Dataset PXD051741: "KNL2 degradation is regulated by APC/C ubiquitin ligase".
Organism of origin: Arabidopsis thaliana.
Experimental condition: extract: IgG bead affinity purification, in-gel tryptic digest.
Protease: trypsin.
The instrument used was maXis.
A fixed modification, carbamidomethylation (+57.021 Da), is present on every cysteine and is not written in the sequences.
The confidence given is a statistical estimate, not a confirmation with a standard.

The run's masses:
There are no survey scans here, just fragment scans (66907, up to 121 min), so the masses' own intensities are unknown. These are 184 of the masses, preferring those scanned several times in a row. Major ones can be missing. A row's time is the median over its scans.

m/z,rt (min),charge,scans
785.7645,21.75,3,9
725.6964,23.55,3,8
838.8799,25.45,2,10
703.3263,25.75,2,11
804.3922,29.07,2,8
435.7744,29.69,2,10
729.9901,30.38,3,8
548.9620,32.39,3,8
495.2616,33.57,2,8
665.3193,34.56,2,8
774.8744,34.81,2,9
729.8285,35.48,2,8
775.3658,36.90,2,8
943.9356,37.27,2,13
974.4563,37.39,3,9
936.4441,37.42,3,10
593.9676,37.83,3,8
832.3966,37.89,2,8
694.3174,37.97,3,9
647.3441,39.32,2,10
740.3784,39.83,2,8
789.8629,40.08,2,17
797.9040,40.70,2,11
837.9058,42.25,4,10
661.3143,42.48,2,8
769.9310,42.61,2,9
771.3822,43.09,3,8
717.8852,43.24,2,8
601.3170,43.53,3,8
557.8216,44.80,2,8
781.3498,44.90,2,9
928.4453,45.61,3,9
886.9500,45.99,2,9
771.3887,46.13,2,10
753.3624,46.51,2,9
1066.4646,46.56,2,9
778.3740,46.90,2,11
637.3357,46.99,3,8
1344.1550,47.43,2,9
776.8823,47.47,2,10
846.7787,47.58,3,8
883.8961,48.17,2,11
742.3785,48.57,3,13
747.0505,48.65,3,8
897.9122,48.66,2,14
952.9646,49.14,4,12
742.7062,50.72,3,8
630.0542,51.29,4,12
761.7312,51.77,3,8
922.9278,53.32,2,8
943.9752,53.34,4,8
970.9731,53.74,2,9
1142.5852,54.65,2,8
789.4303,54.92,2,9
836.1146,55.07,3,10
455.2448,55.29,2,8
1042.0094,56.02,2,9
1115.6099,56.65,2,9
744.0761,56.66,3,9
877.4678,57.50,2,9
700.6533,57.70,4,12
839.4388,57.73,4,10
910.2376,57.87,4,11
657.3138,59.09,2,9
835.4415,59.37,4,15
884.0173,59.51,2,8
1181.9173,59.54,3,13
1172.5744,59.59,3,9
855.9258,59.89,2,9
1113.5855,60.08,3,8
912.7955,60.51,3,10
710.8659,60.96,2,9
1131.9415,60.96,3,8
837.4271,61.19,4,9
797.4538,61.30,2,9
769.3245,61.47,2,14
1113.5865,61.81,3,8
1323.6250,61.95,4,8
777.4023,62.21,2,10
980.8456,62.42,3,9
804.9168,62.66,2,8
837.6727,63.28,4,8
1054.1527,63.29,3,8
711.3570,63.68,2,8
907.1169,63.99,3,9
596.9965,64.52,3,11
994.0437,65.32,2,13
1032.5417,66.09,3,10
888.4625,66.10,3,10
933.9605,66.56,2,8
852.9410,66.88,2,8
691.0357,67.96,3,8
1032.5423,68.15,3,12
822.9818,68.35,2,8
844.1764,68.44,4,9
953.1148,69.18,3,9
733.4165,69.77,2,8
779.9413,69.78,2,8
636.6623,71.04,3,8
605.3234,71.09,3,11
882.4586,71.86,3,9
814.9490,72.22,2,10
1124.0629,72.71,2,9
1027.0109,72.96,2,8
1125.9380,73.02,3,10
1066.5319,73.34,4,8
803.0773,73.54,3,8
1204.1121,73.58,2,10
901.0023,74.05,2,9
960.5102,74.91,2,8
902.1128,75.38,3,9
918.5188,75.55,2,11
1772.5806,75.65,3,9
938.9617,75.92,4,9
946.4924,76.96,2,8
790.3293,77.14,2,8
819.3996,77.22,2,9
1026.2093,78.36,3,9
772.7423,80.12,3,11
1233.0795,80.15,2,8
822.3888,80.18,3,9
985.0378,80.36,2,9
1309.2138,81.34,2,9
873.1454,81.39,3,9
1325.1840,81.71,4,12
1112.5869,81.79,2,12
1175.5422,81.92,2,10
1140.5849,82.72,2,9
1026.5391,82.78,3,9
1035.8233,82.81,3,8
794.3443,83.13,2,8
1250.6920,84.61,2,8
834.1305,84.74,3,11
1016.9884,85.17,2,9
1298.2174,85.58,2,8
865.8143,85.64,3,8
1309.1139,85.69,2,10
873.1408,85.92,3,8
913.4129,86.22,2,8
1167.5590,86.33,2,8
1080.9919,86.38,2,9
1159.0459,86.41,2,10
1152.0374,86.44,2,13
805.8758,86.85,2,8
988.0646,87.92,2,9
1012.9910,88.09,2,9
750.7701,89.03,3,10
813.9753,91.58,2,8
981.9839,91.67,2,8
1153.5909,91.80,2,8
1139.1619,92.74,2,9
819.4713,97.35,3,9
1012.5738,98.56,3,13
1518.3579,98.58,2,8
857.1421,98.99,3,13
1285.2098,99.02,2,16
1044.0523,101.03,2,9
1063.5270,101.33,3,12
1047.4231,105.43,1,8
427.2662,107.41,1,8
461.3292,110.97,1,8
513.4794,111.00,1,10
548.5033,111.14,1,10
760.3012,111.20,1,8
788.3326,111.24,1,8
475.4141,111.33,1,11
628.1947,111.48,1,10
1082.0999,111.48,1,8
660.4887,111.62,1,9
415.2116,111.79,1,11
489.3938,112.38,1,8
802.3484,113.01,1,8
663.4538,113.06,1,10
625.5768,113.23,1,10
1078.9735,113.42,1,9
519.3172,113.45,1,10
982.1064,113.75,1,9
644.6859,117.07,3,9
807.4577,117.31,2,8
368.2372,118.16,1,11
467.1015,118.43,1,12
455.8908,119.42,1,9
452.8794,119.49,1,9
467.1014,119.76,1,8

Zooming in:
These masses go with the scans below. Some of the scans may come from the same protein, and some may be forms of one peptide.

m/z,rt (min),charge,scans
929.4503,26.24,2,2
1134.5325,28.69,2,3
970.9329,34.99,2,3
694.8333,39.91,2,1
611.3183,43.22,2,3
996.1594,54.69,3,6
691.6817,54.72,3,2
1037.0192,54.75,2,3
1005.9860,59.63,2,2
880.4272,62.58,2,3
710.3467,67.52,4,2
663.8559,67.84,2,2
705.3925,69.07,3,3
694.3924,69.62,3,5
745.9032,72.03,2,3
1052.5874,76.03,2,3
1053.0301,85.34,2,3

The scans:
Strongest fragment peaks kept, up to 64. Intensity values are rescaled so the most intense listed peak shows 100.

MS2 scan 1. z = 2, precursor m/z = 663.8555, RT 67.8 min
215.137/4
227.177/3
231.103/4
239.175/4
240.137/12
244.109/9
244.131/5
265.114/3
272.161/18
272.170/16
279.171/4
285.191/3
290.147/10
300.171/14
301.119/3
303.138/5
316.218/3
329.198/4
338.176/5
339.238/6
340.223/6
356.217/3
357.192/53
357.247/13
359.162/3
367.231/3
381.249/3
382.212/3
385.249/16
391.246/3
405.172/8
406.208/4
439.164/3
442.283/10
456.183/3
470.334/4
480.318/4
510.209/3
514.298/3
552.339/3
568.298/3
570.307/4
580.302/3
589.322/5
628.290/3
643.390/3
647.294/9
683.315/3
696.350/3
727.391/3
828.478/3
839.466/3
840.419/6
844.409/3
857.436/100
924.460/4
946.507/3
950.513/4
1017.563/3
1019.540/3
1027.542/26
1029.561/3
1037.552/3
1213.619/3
Peak labels: 290.147 = y2 | 405.172 = y3 | 647.294 = y5 | 857.436 = y7 | 1027.542 = y9 | 1213.619 = y10 | 300.171 = b2 | 357.192 = b3 | 1037.552 = b9 | 840.419 = y7-NH3 | 1019.540 = b9-H2O | 329.198 = a3 | 227.177 = int. LL | 244.109 = int. WG | 356.217 = int. LLE | 381.249 = int. GIPL | 568.298 = int. PLLED
ID: IWGIPLLEDDR, near certain
Source protein: Patellin-3 (PATL3, Q56Z59)

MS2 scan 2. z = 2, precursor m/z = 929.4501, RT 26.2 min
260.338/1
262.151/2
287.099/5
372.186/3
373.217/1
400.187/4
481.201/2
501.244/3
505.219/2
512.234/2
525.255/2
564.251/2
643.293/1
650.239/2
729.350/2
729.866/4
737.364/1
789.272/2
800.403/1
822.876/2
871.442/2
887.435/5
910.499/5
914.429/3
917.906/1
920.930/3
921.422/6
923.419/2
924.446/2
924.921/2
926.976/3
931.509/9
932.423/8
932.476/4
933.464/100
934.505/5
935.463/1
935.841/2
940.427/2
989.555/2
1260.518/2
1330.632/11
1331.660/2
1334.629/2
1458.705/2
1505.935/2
Peak labels: 373.217 = y3 | 1330.632 = y13 | 1458.705 = y14 | 729.866 = y14++ | 287.099 = b3 | 400.187 = b4 | 372.186 = a4 | 920.930 = parent-NH3++
ID: DGNIKPLDENASSGSPTR, toss-up
Source protein: Phosphoinositide phosphatase SAC8 (SAC8, Q96328), if the peptide is right

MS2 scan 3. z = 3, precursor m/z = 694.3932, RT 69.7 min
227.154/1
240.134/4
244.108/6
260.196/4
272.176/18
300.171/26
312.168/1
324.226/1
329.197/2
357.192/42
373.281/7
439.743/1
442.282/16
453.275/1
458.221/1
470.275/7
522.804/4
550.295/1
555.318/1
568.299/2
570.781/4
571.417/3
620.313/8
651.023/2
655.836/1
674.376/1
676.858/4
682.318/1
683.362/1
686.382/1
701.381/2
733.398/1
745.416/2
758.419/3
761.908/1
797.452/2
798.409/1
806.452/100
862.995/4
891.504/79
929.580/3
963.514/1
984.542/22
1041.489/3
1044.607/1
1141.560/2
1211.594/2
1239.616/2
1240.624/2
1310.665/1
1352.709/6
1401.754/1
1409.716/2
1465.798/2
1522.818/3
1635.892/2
Compared with scan 1, the neutral mass is about 754.46 Da heavier. Recurring here: that scan's b2 and b3. Moved by the same mass: scan 1's y2 to 1044.607 (y9 here), y5 to 1401.754 (y12 here).
Peak labels: 260.196 = y2 | 373.281 = y3 | 571.417 = y5 | 929.580 = y8 | 1044.607 = y9 | 522.804 = y9++ | 1401.754 = y12 | 701.381 = y12++ | 806.452 = y14++ | 862.995 = y15++ | 891.504 = y16++ | 984.542 = y17++ | 300.171 = b2 | 357.192 = b3 | 470.275 = b4 | 797.452 = y14-H2O++ | 272.176 = a2 | 329.197 = a3 | 442.282 = a4 | 244.108 = int. WG | 324.226 = int. IPL | 568.299 = int. PLLED
ID: IWGIPLLEDDRSDVVLLK, near certain
Source protein: Patellin-3 (PATL3, Q56Z59)

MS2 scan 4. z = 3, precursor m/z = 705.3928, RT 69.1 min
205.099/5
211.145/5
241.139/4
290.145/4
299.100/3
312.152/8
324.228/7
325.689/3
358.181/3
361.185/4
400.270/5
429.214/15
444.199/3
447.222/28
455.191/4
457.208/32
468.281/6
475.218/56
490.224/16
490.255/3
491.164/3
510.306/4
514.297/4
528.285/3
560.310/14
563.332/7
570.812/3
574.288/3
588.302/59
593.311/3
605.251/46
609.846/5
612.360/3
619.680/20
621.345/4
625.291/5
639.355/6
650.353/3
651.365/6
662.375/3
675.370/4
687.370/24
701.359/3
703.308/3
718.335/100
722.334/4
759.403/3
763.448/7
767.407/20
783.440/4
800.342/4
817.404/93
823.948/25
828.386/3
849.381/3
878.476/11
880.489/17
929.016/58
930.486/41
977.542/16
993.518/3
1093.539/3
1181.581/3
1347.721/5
Peak labels: 400.270 = y3 | 563.332 = y4 | 650.353 = y5 | 325.689 = y5++ | 763.448 = y6 | 878.476 = y7 | 977.542 = y8 | 609.846 = y10++ | 1347.721 = y11 | 767.407 = y12++ | 823.948 = y13++ | 880.489 = y14++ | 929.016 = y15++ | 619.680 = y15+++ | 468.281 = b5 | 324.228 = int. IPL | 429.214 = int. LWE | 510.306 = int. PLLW
ID: GSIPLLWEQIVDLSYKPR, near certain
Source protein: Phosphoinositide phosphatase SAC8 (SAC8, Q96328)

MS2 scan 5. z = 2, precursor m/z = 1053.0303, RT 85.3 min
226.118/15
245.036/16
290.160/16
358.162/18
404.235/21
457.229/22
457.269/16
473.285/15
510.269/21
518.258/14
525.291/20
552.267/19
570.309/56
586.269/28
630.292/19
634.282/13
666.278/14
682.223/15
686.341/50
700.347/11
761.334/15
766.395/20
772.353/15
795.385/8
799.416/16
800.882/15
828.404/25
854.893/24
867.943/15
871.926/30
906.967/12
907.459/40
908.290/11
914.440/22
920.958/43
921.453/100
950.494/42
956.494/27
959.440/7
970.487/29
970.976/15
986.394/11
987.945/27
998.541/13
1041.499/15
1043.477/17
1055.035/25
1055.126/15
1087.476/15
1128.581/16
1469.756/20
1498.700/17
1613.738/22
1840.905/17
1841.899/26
Peak labels: 950.494 = y8 | 358.162 = b3 | 570.309 = b5 | 828.404 = b7 | 1498.700 = b13 | 1613.738 = b14 | 1840.905 = b16 | 920.958 = b16++ | 970.487 = b17++ | 457.229 = int. DELV | 1841.899 = b16 iso1
ID: IDELVEEDLVDDLDKVVF, likely
Source protein: Patellin-3 (PATL3, Q56Z59), if the peptide is right

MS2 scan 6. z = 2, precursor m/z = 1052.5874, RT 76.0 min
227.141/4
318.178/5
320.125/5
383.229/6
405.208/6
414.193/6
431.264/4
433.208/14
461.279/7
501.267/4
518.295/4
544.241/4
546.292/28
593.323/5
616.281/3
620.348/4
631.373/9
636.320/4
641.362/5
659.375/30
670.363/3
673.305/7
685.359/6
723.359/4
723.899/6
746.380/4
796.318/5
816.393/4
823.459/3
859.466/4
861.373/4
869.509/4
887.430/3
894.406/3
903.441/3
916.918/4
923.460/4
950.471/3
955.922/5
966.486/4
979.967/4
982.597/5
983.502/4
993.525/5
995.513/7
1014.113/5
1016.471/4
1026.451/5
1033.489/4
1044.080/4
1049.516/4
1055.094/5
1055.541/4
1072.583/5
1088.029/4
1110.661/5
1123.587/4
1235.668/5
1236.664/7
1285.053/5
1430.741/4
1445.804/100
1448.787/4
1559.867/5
Peak labels: 1235.668 = y11 | 1445.804 = y13 | 433.208 = b4 | 546.292 = b5 | 659.375 = b6 | 869.509 = b8 | 982.597 = b9 | 1110.661 = b10 | 641.362 = b6-H2O | 518.295 = a5 | 1044.080 = parent-NH3++ | 320.125 = int. DGF | 431.264 = int. GFII | 1236.664 = y11 iso1
ID: LDGFIIPILQGSYQVAELK, very likely
Source protein: Phosphoinositide phosphatase SAC8 (SAC8, Q96328)

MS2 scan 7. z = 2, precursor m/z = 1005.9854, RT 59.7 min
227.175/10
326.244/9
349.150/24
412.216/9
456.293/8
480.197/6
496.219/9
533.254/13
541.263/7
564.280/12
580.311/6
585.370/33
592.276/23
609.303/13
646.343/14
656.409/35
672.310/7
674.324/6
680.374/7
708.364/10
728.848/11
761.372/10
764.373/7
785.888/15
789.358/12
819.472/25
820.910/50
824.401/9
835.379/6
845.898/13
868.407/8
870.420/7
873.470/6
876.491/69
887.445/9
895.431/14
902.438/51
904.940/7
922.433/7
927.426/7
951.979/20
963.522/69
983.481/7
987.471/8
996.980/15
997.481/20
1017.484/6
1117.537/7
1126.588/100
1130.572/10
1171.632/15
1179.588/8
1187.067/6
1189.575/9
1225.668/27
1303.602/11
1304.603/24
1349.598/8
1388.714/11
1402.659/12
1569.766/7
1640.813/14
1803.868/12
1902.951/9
Peak labels: 533.254 = y4 | 646.343 = y5 | 873.470 = y7 | 1117.537 = y9 | 1303.602 = y11 | 1402.659 = y12 | 349.150 = b3 | 496.219 = b4 | 609.303 = b5 | 708.364 = b6 | 904.940 = y15-NH3++ | 592.276 = b5-NH3 | 680.374 = a6 | 996.980 = parent-H2O++ | 997.481 = parent-NH3++
ID: QGYFLVDADENILEEQK, near certain
Source protein: Phosphoinositide phosphatase SAC8 (SAC8, Q96328)

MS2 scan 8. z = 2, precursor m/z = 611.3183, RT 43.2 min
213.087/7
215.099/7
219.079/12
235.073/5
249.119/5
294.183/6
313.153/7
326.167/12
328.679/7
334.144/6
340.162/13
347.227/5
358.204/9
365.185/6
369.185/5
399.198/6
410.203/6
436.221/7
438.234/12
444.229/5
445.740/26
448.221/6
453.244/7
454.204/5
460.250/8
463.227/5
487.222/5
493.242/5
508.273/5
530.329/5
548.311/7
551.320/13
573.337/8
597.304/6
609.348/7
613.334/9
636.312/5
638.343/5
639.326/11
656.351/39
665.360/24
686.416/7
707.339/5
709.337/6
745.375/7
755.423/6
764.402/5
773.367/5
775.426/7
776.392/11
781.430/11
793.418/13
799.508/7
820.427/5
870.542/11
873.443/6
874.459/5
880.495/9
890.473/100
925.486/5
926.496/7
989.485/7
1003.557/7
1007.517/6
Peak labels: 294.183 = y2 | 438.234 = y4 | 551.320 = y5 | 665.360 = y6 | 793.418 = y7 | 890.473 = y8 | 445.740 = y8++ | 1003.557 = y9 | 219.079 = b2 | 776.392 = y7-NH3 | 873.443 = y8-NH3 | 340.162 = int. PQN | 453.244 = int. IPQN
ID: SMIPQNLGSFK, near certain
Source protein: Patellin-3 (PATL3, Q56Z59)

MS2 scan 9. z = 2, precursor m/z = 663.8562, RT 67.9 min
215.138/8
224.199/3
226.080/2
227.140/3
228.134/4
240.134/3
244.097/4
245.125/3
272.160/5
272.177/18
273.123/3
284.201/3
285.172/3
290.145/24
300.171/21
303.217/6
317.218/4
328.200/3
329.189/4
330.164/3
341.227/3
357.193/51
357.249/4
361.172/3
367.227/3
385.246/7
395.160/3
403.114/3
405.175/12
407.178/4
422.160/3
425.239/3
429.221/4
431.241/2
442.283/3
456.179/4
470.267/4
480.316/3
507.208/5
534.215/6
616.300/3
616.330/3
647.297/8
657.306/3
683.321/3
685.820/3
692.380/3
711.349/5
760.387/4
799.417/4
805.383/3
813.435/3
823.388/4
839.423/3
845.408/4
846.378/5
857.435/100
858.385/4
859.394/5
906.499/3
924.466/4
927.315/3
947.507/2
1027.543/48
Same precursor as scan 1 and at about the same time. Shared peaks include that scan's b2, b3, y2, y3, y5, y7 and y9.
Peak labels: 290.145 = y2 | 405.175 = y3 | 534.215 = y4 | 647.297 = y5 | 760.387 = y6 | 857.435 = y7 | 429.221 = y7++ | 1027.543 = y9 | 300.171 = b2 | 357.193 = b3 | 273.123 = y2-NH3 | 839.423 = y7-H2O | 272.177 = a2 | 683.321 = int. PLLEDD
ID: IWGIPLLEDDR, near certain
Source protein: Patellin-3 (PATL3, Q56Z59)

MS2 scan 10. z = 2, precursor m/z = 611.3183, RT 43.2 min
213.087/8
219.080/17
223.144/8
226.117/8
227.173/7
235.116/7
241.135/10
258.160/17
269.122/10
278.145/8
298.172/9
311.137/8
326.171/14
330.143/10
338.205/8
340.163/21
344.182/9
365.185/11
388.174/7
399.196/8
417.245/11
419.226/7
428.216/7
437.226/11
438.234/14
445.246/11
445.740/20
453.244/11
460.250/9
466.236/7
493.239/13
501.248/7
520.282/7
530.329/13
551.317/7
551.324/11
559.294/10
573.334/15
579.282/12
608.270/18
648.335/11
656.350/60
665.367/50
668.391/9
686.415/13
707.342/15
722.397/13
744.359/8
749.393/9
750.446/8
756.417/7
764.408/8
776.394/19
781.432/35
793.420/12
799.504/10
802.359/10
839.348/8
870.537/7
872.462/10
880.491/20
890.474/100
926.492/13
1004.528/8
The same precursor as scan 8 and at about the same time. Shared peaks include that scan's b2, y4, y5, y6, y7, y8 and y8++.
Peak labels: 438.234 = y4 | 551.317 = y5 | 665.367 = y6 | 793.420 = y7 | 890.474 = y8 | 445.740 = y8++ | 219.080 = b2 | 648.335 = y6-NH3 | 776.394 = y7-NH3 | 872.462 = y8-H2O | 437.226 = y8-NH3++ | 559.294 = y10-NH3++ | 340.163 = int. PQN | 453.244 = int. IPQN
ID: SMIPQNLGSFK, near certain
Source protein: Patellin-3 (PATL3, Q56Z59)

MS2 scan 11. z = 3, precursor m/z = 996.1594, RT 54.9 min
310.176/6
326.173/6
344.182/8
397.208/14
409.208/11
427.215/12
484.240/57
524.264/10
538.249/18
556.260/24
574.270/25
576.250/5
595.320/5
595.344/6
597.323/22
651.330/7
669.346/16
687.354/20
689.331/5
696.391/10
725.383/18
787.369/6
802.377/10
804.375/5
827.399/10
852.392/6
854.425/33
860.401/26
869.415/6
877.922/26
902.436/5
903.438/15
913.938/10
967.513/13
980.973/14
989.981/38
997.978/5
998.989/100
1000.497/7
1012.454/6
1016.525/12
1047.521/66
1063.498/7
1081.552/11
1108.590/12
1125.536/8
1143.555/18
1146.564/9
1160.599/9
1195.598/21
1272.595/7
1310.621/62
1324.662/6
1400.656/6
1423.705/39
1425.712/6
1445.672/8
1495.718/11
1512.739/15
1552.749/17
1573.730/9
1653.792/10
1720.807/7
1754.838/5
Peak labels: 1047.521 = y9 | 524.264 = y9++ | 1160.599 = y10 | 595.344 = b6 | 696.391 = b7 | 1108.590 = b11 | 1324.662 = b13 | 1512.739 = b15 | 980.973 = y18-NH3++
ID: LPSPSLTPSEVSESTQDALPTETETLEK, very likely
Source protein: Patellin-3 (PATL3, Q56Z59)

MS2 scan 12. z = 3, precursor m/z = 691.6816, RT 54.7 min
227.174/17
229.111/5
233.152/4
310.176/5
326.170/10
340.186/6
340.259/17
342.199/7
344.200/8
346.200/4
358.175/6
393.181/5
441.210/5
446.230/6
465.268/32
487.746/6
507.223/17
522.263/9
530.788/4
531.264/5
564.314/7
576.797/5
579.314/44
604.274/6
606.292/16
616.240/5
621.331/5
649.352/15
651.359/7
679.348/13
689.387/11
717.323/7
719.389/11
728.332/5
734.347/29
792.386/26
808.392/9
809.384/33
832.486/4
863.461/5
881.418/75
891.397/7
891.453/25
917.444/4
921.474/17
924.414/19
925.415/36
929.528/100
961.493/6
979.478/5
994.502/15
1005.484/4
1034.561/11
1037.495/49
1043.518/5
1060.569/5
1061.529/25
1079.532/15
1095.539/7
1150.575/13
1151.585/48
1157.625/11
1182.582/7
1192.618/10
Peak labels: 393.181 = y3 | 507.223 = y4 | 606.292 = y5 | 734.347 = y6 | 881.418 = y7 | 441.210 = y7++ | 994.502 = y8 | 1095.539 = y9 | 1182.582 = y10 | 792.386 = b8 | 891.453 = b9 | 446.230 = b9++ | 1079.532 = b11 | 1192.618 = b12 | 717.323 = y6-NH3 | 340.186 = b3-NH3 | 1061.529 = b11-H2O | 531.264 = b11-H2O++ | 863.461 = a9
ID: KLDFSSGGVSTIFQVNDMK, near certain
Source protein: Patellin-3 (PATL3, Q56Z59)

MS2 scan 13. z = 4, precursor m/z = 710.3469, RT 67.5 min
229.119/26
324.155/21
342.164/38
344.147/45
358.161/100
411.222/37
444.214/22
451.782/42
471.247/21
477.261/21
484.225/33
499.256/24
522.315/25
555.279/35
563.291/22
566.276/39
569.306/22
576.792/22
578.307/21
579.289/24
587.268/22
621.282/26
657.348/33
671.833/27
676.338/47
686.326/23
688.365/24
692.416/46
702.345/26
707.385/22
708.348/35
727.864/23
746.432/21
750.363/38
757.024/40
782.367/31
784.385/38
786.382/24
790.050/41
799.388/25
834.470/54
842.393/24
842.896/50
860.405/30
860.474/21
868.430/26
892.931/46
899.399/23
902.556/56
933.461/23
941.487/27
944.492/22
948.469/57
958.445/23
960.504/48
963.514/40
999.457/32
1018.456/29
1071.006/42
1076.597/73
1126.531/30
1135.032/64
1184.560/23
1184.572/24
Peak labels: 484.225 = y4 | 621.282 = y5 | 899.399 = y7 | 842.393 = y14++ | 948.469 = y16++ | 1135.032 = y19++ | 757.024 = y19+++ | 1184.560 = y20++ | 790.050 = y20+++ | 229.119 = b2 | 358.161 = b3 | 471.247 = b4 | 1126.531 = y19-NH3++ | 344.147 = int. DDL
ID: IDELVEEDLVDDLDKVVFMHGHDR, very likely
Source protein: Patellin-3 (PATL3, Q56Z59)

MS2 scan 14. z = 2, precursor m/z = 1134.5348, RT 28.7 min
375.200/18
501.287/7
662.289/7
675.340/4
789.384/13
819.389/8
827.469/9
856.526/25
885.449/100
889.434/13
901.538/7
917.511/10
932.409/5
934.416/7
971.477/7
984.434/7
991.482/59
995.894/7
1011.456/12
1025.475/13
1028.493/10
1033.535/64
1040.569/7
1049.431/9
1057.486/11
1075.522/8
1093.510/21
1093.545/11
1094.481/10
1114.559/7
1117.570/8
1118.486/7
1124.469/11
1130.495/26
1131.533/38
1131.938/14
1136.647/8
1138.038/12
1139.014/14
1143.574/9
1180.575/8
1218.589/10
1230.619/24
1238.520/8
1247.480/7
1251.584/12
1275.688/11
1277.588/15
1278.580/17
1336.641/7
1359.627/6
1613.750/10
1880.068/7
Peak labels: 375.200 = y3 | 675.340 = y6 | 789.384 = y8 | 991.482 = y10 | 1277.588 = b13 | 1143.574 = y12-H2O | 1230.619 = y13-H2O | 1025.475 = y21-H2O++
ID: ISTTGQETDSSAVTTGGSNVAER, toss-up
Source protein: Pseudouridine synthase I TruA alpha/beta domain-containing protein (At1g20370, A0A654EMB0), if the peptide is right

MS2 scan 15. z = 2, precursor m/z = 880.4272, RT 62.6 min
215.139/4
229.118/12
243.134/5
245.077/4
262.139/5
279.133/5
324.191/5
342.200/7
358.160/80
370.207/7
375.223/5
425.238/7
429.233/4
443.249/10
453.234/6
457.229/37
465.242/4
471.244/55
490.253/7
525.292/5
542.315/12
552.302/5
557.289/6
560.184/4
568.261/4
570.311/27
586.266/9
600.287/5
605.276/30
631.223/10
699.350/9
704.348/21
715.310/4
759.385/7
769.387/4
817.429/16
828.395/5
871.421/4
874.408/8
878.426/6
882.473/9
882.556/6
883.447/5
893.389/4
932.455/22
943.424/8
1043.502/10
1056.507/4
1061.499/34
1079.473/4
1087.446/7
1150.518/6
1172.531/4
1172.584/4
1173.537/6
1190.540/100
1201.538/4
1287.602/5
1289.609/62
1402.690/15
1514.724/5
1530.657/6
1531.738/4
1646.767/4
Against scan 13, this peptide measures about 1078.52 Da lighter. Shared peaks include scan 13's b2, b3 and b4.
Peak labels: 262.139 = y2 | 375.223 = y3 | 490.253 = y4 | 605.276 = y5 | 704.348 = y6 | 817.429 = y7 | 932.455 = y8 | 1061.499 = y9 | 1190.540 = y10 | 1289.609 = y11 | 1402.690 = y12 | 1531.738 = y13 | 1646.767 = y14 | 229.118 = b2 | 358.160 = b3 | 471.244 = b4 | 570.311 = b5 | 699.350 = b6 | 828.395 = b7 | 943.424 = b8 | 1056.507 = b9 | 1172.531 = y10-H2O | 453.234 = b4-H2O | 552.302 = b5-H2O | 443.249 = a4 | 542.315 = a5 | 871.421 = parent-H2O++ | 215.139 = int. EL-CO | 243.134 = int. EL | 245.077 = int. DE | 324.191 = int. ELV-H2O | 342.200 = int. ELV | 457.229 = int. DELV
ID: IDELVEEDLVDDLDK, near certain
Source protein: Patellin-3 (PATL3, Q56Z59)

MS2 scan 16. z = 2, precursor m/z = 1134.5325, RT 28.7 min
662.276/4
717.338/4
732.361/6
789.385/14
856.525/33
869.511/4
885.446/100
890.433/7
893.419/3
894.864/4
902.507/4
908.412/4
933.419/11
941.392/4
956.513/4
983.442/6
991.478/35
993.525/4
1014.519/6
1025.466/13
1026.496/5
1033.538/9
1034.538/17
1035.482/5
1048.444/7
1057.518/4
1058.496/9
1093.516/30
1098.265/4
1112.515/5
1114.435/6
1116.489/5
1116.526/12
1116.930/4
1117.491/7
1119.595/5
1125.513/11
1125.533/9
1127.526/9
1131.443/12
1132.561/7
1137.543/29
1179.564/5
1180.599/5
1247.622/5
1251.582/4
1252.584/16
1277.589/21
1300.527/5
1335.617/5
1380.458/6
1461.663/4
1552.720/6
Peak labels: 732.361 = y7 | 789.385 = y8 | 890.433 = y9 | 991.478 = y10 | 717.338 = b7 | 933.419 = b9 | 1277.589 = b13 | 1025.466 = y21-H2O++ | 1461.663 = b15-H2O | 1125.533 = parent-H2O++
ID: ISTTGQETDSSAVTTGGSNVAER, very likely
Source protein: Pseudouridine synthase I TruA alpha/beta domain-containing protein (At1g20370, A0A654EMB0)

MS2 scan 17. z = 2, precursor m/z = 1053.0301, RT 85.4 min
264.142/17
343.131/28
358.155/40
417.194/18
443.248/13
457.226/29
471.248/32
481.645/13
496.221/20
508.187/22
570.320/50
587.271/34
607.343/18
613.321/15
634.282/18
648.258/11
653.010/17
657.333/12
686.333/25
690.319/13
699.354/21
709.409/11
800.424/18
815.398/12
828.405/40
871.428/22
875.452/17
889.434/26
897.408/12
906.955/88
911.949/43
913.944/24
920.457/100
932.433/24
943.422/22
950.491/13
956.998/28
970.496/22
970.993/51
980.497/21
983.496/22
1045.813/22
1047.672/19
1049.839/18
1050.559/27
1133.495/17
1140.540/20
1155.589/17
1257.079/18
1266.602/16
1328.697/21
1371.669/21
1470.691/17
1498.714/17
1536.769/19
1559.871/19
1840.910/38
Relative to scan 15, the neutral mass is about 345.21 Da heavier. Recurring here: that scan's b3, b4, b5, b6, b7 and b8. Moved by the same mass: that scan's y2 to 607.343 (y5 here), y5 to 950.491 (y8 here).
Peak labels: 607.343 = y5 | 950.491 = y8 | 358.155 = b3 | 471.248 = b4 | 570.320 = b5 | 699.354 = b6 | 828.405 = b7 | 943.422 = b8 | 1155.589 = b10 | 1498.714 = b13 | 871.428 = b15++ | 1840.910 = b16 | 970.496 = b17++ | 911.949 = b16-H2O++ | 970.993 = b17++ iso1
ID: IDELVEEDLVDDLDKVVF, near certain
Source protein: Patellin-3 (PATL3, Q56Z59)

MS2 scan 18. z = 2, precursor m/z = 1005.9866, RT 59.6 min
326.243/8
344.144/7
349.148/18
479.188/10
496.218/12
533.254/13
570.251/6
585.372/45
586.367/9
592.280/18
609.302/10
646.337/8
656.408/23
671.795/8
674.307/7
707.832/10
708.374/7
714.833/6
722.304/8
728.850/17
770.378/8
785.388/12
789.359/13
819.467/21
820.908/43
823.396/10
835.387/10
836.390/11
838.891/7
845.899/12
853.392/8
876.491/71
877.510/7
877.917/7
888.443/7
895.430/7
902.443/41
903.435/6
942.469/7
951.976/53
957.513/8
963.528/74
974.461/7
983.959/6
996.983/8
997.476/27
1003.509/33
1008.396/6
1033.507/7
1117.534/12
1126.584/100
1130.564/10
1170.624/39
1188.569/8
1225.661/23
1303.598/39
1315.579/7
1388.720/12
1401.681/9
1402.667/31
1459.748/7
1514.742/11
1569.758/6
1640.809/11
The same precursor as scan 7 and at about the same time. The peaks in common include scan 7's b4, b5, b6, y4, y5, y9, y11 and y12.
Peak labels: 533.254 = y4 | 646.337 = y5 | 1117.534 = y9 | 1188.569 = y10 | 1303.598 = y11 | 1402.667 = y12 | 349.148 = b3 | 496.218 = b4 | 609.302 = b5 | 708.374 = b6 | 823.396 = b7 | 479.188 = b4-NH3 | 592.280 = b5-NH3 | 996.983 = parent-H2O++ | 997.476 = parent-NH3++
ID: QGYFLVDADENILEEQK, near certain
Source protein: Phosphoinositide phosphatase SAC8 (SAC8, Q96328)

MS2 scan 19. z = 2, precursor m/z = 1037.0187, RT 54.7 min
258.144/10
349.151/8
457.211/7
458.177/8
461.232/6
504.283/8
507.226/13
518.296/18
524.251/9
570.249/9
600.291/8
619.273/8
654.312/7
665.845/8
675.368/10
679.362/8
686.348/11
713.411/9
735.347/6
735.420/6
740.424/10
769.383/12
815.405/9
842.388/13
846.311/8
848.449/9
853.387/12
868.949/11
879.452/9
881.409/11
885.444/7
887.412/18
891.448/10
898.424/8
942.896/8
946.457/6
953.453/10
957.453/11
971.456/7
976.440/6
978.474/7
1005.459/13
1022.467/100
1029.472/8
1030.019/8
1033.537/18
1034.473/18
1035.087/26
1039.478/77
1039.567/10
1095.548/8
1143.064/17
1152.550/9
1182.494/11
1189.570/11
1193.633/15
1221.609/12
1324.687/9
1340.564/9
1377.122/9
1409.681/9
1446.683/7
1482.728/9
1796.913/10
Same neutral mass as scan 12, in a different charge state and at about the same time. The peaks in common include scan 12's b9, y4, y7 and y9.
Peak labels: 507.226 = y4 | 881.409 = y7 | 1095.548 = y9 | 1482.728 = y14 | 504.283 = b4 | 891.448 = b9 | 978.474 = b10
ID: KLDFSSGGVSTIFQVNDMK, very likely
Source protein: Patellin-3 (PATL3, Q56Z59)

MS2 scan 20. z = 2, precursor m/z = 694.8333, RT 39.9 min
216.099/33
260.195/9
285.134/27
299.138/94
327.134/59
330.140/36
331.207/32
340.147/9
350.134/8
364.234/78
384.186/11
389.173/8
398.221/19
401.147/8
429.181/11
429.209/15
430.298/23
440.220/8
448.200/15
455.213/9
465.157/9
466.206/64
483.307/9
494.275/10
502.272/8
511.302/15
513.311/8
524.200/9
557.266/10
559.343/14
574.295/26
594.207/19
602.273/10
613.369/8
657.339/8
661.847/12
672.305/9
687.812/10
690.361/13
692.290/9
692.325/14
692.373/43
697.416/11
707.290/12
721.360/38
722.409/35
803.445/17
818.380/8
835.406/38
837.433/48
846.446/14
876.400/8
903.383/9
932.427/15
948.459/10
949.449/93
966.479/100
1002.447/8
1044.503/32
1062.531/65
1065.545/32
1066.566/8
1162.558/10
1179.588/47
Peak labels: 331.207 = y3 | 574.295 = y5 | 721.360 = y6 | 835.406 = y7 | 949.449 = y8 | 1062.531 = y9 | 327.134 = b2 | 440.220 = b3 | 429.209 = y4-NH3 | 557.266 = y5-NH3 | 818.380 = y7-NH3 | 932.427 = y8-NH3 | 299.138 = a2
ID: YYLNNFQDGVR, near certain
Source protein: Phosphoinositide phosphatase SAC8 (SAC8, Q96328)

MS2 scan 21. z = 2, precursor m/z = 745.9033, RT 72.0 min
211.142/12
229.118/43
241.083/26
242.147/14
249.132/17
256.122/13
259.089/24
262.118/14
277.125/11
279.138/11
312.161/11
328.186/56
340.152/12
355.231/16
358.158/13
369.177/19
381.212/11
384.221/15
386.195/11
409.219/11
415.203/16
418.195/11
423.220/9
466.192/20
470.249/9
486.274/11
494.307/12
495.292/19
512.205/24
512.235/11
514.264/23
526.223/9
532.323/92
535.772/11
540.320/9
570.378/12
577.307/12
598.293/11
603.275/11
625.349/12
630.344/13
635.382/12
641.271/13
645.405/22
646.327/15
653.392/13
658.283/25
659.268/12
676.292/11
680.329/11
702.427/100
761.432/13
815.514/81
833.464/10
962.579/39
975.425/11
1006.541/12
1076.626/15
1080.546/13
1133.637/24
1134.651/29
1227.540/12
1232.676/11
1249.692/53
Peak labels: 532.323 = y4 | 645.405 = y5 | 702.427 = y6 | 815.514 = y7 | 962.579 = y8 | 1076.626 = y9 | 1133.637 = y10 | 259.089 = b2 | 358.158 = b3 | 676.292 = b6 | 241.083 = b2-H2O | 340.152 = b3-H2O | 512.205 = b5-NH3 | 658.283 = b6-H2O | 659.268 = b6-NH3 | 211.142 = int. LP | 229.118 = int. EV | 262.118 = int. NF
ID: EEVGNFLGLPIFR, near certain
Source protein: Phosphoinositide phosphatase SAC8 (SAC8, Q96328)

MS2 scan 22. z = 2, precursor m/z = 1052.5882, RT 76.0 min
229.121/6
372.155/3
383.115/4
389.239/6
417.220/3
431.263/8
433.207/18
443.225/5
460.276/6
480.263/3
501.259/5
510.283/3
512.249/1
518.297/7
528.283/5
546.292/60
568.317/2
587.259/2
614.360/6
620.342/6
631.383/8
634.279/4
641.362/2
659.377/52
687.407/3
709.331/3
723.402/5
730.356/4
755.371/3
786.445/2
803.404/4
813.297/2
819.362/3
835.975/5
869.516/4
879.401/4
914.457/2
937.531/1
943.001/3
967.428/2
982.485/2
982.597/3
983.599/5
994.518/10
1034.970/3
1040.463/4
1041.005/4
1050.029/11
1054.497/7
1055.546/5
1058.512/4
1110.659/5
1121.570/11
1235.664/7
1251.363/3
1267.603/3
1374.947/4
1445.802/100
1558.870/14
Same precursor as scan 6 and at about the same time. Recurring here: scan 6's b4, b5, b6, b8, b9, b10, y11 and y13.
Peak labels: 389.239 = y3 | 460.276 = y4 | 687.407 = y6 | 994.518 = y9 | 1235.664 = y11 | 1445.802 = y13 | 723.402 = y13++ | 1558.870 = y14 | 229.121 = b2 | 433.207 = b4 | 546.292 = b5 | 659.377 = b6 | 869.516 = b8 | 982.597 = b9 | 1110.659 = b10 | 528.283 = b5-H2O | 641.362 = b6-H2O | 518.297 = a5 | 631.383 = a6 | 431.263 = int. GFII
ID: LDGFIIPILQGSYQVAELK, near certain
Source protein: Phosphoinositide phosphatase SAC8 (SAC8, Q96328)

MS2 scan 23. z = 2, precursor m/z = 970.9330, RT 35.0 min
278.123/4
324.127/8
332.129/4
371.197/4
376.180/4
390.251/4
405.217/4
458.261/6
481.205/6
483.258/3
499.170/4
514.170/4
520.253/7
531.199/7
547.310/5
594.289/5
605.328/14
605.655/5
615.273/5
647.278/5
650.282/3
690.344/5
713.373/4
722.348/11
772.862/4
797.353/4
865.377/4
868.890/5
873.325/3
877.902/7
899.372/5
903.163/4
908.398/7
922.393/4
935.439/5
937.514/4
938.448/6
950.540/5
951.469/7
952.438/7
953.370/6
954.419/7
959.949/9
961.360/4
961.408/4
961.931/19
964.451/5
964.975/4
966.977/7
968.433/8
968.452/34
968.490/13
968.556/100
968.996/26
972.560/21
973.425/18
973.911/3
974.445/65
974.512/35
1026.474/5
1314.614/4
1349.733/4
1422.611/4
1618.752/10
Peak labels: 722.348 = y6 | 877.902 = y14++ | 324.127 = b3 | 520.253 = b5 | 868.890 = y14-H2O++ | 961.931 = parent-H2O++
ID: EGHPVCYNVYGEFQNK, very likely
Source protein: Patellin-3 (PATL3, Q56Z59)

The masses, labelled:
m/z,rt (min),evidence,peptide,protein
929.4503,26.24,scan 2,DGNIKPLDENASSGSPTR (uncertain),"SAC8, if the peptide is right"
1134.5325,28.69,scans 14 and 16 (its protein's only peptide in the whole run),ISTTGQETDSSAVTTGGSNVAER,Pseudouridine synthase I TruA alpha/beta domain-containing protein (A0A654EMB0) (rests on one peptide)
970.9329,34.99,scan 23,EGHPVCYNVYGEFQNK,PATL3
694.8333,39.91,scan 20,YYLNNFQDGVR,SAC8
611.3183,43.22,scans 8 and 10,SMIPQNLGSFK,PATL3
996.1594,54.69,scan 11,LPSPSLTPSEVSESTQDALPTETETLEK,PATL3
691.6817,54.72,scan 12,KLDFSSGGVSTIFQVNDMK,PATL3
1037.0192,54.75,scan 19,KLDFSSGGVSTIFQVNDMK,PATL3
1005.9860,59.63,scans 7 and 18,QGYFLVDADENILEEQK,SAC8
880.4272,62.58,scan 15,IDELVEEDLVDDLDK,PATL3
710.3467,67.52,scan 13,IDELVEEDLVDDLDKVVFMHGHDR,PATL3
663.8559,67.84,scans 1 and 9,IWGIPLLEDDR,PATL3
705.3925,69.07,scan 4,GSIPLLWEQIVDLSYKPR,SAC8
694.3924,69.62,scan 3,IWGIPLLEDDRSDVVLLK,PATL3
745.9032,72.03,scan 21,EEVGNFLGLPIFR,SAC8
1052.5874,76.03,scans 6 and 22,LDGFIIPILQGSYQVAELK,SAC8
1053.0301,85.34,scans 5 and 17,IDELVEEDLVDDLDKVVF,PATL3

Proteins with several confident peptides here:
- Scans 1, 3, 8, 9, 10, 11, 12, 13, 15, 17, 19 and 23: 9 peptides of Patellin-3 (PATL3, Q56Z59). These scans cover residues 16-43, 100-110, 152-169, 197-236 and 266-284 of its 490 residues. Scan 5 may belong here too.
- Scans 4, 6, 7, 18, 20, 21 and 22: 5 peptides of Phosphoinositide phosphatase SAC8 (SAC8, Q96328). These scans cover residues 86-98, 188-206, 264-281, 370-386 and 485-495 of its 588 residues. Scan 2 may belong here too.